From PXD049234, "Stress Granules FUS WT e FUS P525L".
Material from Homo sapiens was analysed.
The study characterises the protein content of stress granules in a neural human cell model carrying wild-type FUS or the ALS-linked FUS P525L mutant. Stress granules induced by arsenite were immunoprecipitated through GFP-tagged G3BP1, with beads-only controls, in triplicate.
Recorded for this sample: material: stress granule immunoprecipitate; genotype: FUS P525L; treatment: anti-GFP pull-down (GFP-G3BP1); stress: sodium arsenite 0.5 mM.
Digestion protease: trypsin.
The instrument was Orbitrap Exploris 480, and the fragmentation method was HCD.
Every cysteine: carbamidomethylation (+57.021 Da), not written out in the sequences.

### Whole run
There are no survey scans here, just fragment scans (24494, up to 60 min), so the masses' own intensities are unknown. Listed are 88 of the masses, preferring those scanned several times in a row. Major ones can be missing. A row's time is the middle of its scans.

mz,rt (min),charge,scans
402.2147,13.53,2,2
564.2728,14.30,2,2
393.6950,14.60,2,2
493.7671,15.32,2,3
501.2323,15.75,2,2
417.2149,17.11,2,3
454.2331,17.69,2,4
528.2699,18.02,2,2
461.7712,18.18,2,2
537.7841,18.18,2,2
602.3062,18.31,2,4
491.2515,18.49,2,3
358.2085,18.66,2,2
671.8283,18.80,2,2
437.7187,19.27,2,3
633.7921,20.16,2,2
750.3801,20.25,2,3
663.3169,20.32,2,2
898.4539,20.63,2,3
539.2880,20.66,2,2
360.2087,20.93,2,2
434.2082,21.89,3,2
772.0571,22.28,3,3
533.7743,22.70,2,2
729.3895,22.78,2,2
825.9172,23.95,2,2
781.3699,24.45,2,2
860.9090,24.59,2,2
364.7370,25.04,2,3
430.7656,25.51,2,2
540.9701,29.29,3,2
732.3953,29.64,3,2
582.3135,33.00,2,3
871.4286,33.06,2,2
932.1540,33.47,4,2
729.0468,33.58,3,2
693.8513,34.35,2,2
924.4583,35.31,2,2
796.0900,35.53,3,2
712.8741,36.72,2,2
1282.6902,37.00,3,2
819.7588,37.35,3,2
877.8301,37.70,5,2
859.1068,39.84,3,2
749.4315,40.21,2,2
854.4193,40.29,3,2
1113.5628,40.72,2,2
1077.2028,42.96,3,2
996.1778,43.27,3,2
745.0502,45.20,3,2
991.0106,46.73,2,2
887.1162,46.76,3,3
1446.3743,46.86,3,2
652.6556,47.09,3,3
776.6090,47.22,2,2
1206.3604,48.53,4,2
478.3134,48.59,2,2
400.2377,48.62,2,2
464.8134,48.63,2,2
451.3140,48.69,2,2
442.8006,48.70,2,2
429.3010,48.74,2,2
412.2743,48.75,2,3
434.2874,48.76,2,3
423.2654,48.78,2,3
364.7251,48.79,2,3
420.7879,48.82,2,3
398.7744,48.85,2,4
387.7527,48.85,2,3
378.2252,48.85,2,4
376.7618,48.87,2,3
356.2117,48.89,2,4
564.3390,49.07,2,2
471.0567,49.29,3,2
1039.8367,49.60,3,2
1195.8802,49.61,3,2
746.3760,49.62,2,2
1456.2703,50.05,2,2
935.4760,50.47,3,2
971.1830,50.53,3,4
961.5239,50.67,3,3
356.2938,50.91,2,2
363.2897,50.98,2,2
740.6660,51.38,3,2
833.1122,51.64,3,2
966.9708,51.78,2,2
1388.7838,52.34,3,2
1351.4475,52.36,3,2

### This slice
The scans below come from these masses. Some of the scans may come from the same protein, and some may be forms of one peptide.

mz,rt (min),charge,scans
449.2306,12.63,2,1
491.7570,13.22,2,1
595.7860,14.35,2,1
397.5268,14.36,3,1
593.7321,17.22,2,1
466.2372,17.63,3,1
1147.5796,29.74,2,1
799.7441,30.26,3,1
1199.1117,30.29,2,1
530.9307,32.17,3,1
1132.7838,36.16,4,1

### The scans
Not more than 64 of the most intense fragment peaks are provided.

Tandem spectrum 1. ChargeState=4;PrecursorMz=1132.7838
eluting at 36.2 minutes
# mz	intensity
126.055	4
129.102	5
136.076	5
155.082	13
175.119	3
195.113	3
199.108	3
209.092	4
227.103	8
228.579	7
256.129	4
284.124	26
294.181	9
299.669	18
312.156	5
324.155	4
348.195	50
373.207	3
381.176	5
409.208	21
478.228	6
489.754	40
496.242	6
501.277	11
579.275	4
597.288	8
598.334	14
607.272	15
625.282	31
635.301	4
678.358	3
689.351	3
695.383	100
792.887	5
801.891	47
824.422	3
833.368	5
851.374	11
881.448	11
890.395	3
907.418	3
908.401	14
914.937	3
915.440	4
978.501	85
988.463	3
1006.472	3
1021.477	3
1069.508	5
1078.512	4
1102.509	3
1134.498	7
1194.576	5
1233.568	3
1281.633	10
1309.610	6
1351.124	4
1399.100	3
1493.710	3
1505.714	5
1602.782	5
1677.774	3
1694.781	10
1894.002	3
Best candidate: no peptide assigned

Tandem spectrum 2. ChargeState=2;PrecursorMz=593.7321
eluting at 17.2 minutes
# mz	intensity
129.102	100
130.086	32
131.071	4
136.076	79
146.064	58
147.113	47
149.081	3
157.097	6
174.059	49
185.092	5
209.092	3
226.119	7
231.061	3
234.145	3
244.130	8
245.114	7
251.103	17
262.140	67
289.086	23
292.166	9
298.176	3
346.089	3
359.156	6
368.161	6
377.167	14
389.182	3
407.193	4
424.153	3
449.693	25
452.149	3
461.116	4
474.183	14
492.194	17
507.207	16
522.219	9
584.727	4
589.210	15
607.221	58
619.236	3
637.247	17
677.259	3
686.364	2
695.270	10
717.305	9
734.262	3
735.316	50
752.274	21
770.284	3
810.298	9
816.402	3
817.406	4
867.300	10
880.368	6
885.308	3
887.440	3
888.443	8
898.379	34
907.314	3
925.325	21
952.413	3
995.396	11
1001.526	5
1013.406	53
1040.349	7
Best candidate: none found

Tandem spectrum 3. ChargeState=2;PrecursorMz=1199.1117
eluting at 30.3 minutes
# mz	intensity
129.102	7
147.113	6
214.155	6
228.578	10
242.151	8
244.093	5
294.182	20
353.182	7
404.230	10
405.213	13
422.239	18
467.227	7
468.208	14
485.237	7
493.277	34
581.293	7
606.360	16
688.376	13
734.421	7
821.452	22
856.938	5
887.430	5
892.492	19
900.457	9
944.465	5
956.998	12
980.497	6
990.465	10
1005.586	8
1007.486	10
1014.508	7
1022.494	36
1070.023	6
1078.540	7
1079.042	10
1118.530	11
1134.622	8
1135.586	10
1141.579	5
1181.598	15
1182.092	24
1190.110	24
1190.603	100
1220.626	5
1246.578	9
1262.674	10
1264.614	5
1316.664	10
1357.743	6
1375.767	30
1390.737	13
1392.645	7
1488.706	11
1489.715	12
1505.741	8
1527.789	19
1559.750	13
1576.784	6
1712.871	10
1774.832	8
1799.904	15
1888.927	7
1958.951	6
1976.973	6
Best candidate: QLQDLSGQHQQELASQLAQFK [99%]
Identified fragments: 147.113 y1 | 294.182 y2 | 422.239 y3 | 493.277 y4 | 606.360 y5 | 734.421 y6 | 821.452 y7 | 892.492 y8 | 1005.586 y9 | 1134.622 y10 | 1262.674 y11 | 1390.737 y12 | 1527.789 y13 | 1712.871 y15 | 856.938 y15^2 | 1799.904 y16 | 900.457 y16^2 | 956.998 y17^2 | 1014.508 y18^2 | 1078.540 y19^2 | 242.151 b2 | 485.237 b4 | 1007.486 b9 | 1392.645 b12 | 1505.741 b13 | 1576.784 b14 | 129.102 y1-H2O | 404.230 y3-H2O | 405.213 y3-NH3 | 1070.023 y19-NH3^2 | 353.182 b3-NH3 | 467.227 b4-H2O | 468.208 b4-NH3 | 581.293 b5-NH3 | 990.465 b9-NH3 | 1118.530 b10-NH3 | 1246.578 b11-NH3 | 1488.706 b13-NH3 | 1559.750 b14-NH3 | 1774.832 b16-NH3 | 887.430 b16-H2O^2 | 944.465 b17-NH3^2 | 1958.951 b18-NH3 | 214.155 a2 | 1190.110 p-H2O^2 | 1190.603 p-NH3^2 | 244.093 QD internal | 1079.042 y19^2 13C | 1489.715 b13-NH3 13C

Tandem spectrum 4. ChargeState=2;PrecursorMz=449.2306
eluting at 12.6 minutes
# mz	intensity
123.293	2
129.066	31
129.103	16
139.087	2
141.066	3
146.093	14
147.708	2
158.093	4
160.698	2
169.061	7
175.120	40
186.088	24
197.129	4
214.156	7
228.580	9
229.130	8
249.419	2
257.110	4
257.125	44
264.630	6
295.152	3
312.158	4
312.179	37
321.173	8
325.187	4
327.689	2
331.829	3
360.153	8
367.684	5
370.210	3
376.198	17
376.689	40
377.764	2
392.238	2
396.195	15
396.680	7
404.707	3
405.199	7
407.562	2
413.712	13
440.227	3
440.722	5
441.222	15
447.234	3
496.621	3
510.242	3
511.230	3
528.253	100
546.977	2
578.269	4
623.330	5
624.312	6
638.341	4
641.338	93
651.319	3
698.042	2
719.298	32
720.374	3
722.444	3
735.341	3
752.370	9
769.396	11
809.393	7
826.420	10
Best candidate: AGQLSEHR [99%]
Identified fragments: 175.120 y1 | 312.179 y2 | 441.222 y3 | 528.253 y4 | 264.630 y4^2 | 641.338 y5 | 321.173 y5^2 | 769.396 y6 | 826.420 y7 | 413.712 y7^2 | 129.066 b2 | 257.125 b3 | 370.210 b4 | 158.093 y1-NH3 | 295.152 y2-NH3 | 510.242 y4-H2O | 511.230 y4-NH3 | 623.330 y5-H2O | 624.312 y5-NH3 | 752.370 y6-NH3 | 376.198 y6-H2O^2 | 376.689 y6-NH3^2 | 809.393 y7-NH3 | 404.707 y7-H2O^2 | 405.199 y7-NH3^2 | 229.130 a3 | 440.227 p-H2O^2 | 440.722 p-NH3^2 | 186.088 GQ internal

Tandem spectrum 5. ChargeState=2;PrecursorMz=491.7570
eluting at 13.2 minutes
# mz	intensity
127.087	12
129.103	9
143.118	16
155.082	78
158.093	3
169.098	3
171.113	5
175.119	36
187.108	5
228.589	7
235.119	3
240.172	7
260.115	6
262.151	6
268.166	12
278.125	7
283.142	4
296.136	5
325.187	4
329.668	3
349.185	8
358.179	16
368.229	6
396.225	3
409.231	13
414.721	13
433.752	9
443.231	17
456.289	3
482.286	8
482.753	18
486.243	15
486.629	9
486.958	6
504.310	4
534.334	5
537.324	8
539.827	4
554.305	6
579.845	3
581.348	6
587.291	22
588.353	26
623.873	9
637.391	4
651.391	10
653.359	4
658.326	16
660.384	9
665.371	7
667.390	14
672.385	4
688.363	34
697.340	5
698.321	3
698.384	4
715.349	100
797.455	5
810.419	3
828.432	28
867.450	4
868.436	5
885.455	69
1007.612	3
Best candidate: PGIGATHSSR [99%]
Identified fragments: 175.119 y1 | 262.151 y2 | 349.185 y3 | 486.243 y4 | 587.291 y5 | 658.326 y6 | 329.668 y6^2 | 715.349 y7 | 358.179 y7^2 | 828.432 y8 | 414.721 y8^2 | 885.455 y9 | 443.231 y9^2 | 155.082 b2 | 268.166 b3 | 325.187 b4 | 396.225 b5 | 158.093 y1-NH3 | 697.340 y7-H2O | 698.321 y7-NH3 | 810.419 y8-H2O | 867.450 y9-H2O | 868.436 y9-NH3 | 127.087 a2 | 240.172 a3 | 368.229 a5 | 482.753 p-H2O^2 | 143.118 GI-CO internal | 171.113 GI internal

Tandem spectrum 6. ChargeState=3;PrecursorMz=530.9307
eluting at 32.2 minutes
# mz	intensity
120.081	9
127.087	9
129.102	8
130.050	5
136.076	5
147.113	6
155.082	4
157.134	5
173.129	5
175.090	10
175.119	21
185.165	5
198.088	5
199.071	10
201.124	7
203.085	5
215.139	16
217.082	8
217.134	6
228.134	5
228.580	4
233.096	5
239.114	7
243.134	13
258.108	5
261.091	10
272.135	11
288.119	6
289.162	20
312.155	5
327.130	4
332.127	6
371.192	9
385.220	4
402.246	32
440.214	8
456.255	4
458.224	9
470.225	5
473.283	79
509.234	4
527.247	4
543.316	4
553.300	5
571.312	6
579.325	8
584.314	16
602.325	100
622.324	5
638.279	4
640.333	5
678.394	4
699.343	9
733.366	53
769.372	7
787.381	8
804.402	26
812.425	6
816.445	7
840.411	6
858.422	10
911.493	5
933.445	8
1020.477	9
Best candidate: LEQSLSEAMEALNR [99%]
Identified fragments: 175.119 y1 | 289.162 y2 | 402.246 y3 | 473.283 y4 | 602.325 y5 | 733.366 y6 | 804.402 y7 | 933.445 y8 | 1020.477 y9 | 243.134 b2 | 371.192 b3 | 458.224 b4 | 571.312 b5 | 787.381 b7 | 858.422 b8 | 272.135 y2-NH3 | 385.220 y3-NH3 | 456.255 y4-NH3 | 584.314 y5-H2O | 440.214 b4-H2O | 553.300 b5-H2O | 640.333 b6-H2O | 769.372 b7-H2O | 840.411 b8-H2O | 215.139 a2 | 543.316 a5 | 173.129 SL-CO internal | 175.090 AM-CO internal | 199.071 SE-H2O internal | 201.124 SL internal | 203.085 AM internal | 217.082 SE internal | 228.134 LN internal | 233.096 ME-CO internal | 258.108 EQ internal | 261.091 ME internal | 288.119 SEA internal | 332.127 EAM internal

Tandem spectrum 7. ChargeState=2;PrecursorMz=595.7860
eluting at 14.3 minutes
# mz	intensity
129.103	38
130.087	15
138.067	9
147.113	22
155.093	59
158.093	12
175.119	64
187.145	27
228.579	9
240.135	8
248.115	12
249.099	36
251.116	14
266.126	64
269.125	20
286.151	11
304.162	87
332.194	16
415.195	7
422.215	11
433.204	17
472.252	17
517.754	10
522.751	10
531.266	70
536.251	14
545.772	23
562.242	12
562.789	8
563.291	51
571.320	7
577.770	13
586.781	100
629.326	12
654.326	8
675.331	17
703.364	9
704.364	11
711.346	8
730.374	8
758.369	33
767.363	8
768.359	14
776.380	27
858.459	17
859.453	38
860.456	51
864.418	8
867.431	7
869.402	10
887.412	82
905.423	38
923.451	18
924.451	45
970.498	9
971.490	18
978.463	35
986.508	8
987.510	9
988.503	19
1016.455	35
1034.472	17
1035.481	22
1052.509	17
Best candidate: ERETLEEER [99%]
Identified fragments: 175.119 y1 | 304.162 y2 | 433.204 y3 | 562.242 y4 | 675.331 y5 | 776.380 y6 | 905.423 y7 | 531.266 y8^2 | 286.151 b2 | 415.195 b3 | 629.326 b5 | 758.369 b6 | 887.412 b7 | 1016.455 b8 | 158.093 y1-NH3 | 522.751 y8-NH3^2 | 269.125 b2-NH3 | 869.402 b7-H2O | 730.374 a6 | 586.781 p-H2O^2

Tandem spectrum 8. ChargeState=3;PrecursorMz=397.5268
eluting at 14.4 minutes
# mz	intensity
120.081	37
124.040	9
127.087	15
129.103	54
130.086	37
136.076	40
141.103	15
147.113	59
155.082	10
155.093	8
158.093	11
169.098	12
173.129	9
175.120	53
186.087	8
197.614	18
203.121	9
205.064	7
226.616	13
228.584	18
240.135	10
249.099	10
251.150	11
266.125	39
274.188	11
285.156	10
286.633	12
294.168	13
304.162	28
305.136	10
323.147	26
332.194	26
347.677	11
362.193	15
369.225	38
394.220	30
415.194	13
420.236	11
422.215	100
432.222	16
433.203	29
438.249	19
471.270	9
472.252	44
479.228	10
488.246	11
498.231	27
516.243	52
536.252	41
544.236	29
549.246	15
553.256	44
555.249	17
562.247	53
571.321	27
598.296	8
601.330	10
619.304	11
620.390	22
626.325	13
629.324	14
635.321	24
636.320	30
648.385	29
Same neutral mass as scan 7, in a different charge state and at about the same time. Recurring here: scan 7's b3, b5, y1, y2, y3 and y4.
Best candidate: ERETLEEER [99%]
Identified fragments: 175.120 y1 | 304.162 y2 | 433.203 y3 | 562.247 y4 | 415.194 b3 | 516.243 b4 | 629.324 b5 | 158.093 y1-NH3 | 544.236 y4-H2O | 498.231 b4-H2O | 488.246 a4 | 601.330 a5

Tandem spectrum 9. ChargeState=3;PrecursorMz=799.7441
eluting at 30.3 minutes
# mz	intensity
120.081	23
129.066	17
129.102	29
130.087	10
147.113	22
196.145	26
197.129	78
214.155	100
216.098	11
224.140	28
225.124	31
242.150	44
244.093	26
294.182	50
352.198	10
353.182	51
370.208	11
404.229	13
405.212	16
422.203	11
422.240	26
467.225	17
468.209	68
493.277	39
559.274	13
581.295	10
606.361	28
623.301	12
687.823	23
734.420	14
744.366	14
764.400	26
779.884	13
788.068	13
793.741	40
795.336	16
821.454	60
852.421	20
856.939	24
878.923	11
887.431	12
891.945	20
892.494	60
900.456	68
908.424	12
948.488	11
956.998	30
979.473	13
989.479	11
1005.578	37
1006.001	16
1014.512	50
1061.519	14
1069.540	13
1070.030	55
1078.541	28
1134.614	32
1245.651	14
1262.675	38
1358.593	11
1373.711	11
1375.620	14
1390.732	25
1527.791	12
The same neutral mass as scan 3, at another charge and at about the same time. Shared peaks include scan 3's y11, y12, y13, y15^2, y16^2, y17^2, y18^2 and y19^2.
Best candidate: QLQDLSGQHQQELASQLAQFK [99%]
Identified fragments: 147.113 y1 | 294.182 y2 | 422.240 y3 | 493.277 y4 | 606.361 y5 | 734.420 y6 | 821.454 y7 | 892.494 y8 | 1005.578 y9 | 1134.614 y10 | 1262.675 y11 | 1390.732 y12 | 1527.791 y13 | 764.400 y13^2 | 856.939 y15^2 | 900.456 y16^2 | 956.998 y17^2 | 1014.512 y18^2 | 1078.541 y19^2 | 242.150 b2 | 370.208 b3 | 129.102 y1-H2O | 130.087 y1-NH3 | 404.229 y3-H2O | 405.212 y3-NH3 | 1245.651 y11-NH3 | 1373.711 y12-NH3 | 891.945 y16-NH3^2 | 948.488 y17-NH3^2 | 1006.001 y18-NH3^2 | 1069.540 y19-H2O^2 | 1070.030 y19-NH3^2 | 224.140 b2-H2O | 225.124 b2-NH3 | 352.198 b3-H2O | 353.182 b3-NH3 | 467.225 b4-H2O | 468.209 b4-NH3 | 581.295 b5-NH3 | 852.421 b8-H2O | 989.479 b9-H2O | 559.274 b10-H2O^2 | 623.301 b11-H2O^2 | 1375.620 b12-NH3 | 687.823 b12-H2O^2 | 744.366 b13-H2O^2 | 779.884 b14-H2O^2 | 887.431 b16-H2O^2 | 214.155 a2 | 793.741 p-H2O^3 | 216.098 SQ internal | 244.093 QD internal | 120.081 imm(F)

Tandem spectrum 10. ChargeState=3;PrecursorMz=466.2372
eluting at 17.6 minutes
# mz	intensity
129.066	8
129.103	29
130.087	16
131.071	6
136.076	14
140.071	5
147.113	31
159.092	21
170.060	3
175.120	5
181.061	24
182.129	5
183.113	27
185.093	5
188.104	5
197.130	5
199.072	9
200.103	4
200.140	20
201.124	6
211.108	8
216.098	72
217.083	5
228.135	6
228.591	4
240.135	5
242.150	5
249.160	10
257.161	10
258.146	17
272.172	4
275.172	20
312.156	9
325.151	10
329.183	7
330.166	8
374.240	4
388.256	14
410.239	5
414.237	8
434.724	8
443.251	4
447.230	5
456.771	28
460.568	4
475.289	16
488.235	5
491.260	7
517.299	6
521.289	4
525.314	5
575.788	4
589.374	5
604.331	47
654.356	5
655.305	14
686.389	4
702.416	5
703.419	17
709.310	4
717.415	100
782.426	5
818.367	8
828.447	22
Best candidate: QTWAQQEHQLK [60%] or QTWAQQEHLQK [25%]
Identified fragments, assuming the first: 147.113 y1 | 388.256 y3 | 525.314 y4 | 654.356 y5 | 491.260 y8^2 | 129.103 y1-H2O | 130.087 y1-NH3 | 447.230 y7-NH3^2 | 575.788 y9-NH3^2 | 460.568 p-NH3^3 | 159.092 imm(W)

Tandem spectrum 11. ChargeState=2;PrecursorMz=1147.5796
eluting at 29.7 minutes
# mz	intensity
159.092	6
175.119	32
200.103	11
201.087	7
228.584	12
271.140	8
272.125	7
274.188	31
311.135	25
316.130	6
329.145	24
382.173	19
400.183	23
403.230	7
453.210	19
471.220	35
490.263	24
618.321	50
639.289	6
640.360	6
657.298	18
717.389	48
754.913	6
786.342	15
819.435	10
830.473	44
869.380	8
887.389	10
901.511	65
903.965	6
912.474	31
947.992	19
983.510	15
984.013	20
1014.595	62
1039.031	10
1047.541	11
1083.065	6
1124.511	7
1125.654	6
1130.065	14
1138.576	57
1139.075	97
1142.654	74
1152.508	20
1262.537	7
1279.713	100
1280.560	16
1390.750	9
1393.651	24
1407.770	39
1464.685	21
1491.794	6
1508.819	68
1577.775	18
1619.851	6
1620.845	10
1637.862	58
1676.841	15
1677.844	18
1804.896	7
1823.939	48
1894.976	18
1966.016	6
Best candidate: EAQAAWETQHQLALVQSEVR [99%]
Identified fragments: 175.119 y1 | 274.188 y2 | 403.230 y3 | 490.263 y4 | 618.321 y5 | 717.389 y6 | 830.473 y7 | 901.511 y8 | 1014.595 y9 | 1142.654 y10 | 1279.713 y11 | 640.360 y11^2 | 1407.770 y12 | 1508.819 y13 | 754.913 y13^2 | 1637.862 y14 | 819.435 y14^2 | 1823.939 y15 | 912.474 y15^2 | 1894.976 y16 | 947.992 y16^2 | 1966.016 y17 | 983.510 y17^2 | 1047.541 y18^2 | 1083.065 y19^2 | 201.087 b2 | 329.145 b3 | 400.183 b4 | 471.220 b5 | 657.298 b6 | 786.342 b7 | 887.389 b8 | 1152.508 b10 | 1280.560 b11 | 1393.651 b12 | 1464.685 b13 | 1577.775 b14 | 1676.841 b15 | 1804.896 b16 | 1390.750 y12-NH3 | 1491.794 y13-NH3 | 1619.851 y14-H2O | 1620.845 y14-NH3 | 903.965 y15-NH3^2 | 1039.031 y18-NH3^2 | 311.135 b3-H2O | 382.173 b4-H2O | 453.210 b5-H2O | 639.289 b6-H2O | 869.380 b8-H2O | 1124.511 a10 | 1138.576 p-H2O^2 | 1139.075 p-NH3^2 | 200.103 AQ internal | 271.140 AQA internal | 316.130 WE internal | 159.092 imm(W) | 984.013 y17^2 13C | 1677.844 b15 13C

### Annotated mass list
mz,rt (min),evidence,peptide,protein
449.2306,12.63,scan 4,AGQLSEHR,CNTROB
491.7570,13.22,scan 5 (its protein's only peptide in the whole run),PGIGATHSSR,RPS15 (rests on one peptide)
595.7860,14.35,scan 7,ERETLEEER,CNTROB
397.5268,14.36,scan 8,ERETLEEER,CNTROB
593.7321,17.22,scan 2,not assigned,-
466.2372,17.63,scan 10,QTWAQQEHQLK (uncertain),"CNTROB, if the peptide is right"
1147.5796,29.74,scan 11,EAQAAWETQHQLALVQSEVR,CNTROB
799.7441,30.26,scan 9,QLQDLSGQHQQELASQLAQFK,CNTROB
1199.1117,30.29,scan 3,QLQDLSGQHQQELASQLAQFK,CNTROB
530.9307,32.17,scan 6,LEQSLSEAMEALNR,CNTROB
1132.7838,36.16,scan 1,not assigned,-

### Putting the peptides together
- Scans 3, 4, 6, 7, 8, 9 and 11: 5 peptides of Centrobin (CNTROB, Q8N137). These scans cover residues 281-294, 305-313, 339-346, 394-413 and 484-504 of its 903 residues. Scan 10 may belong here too.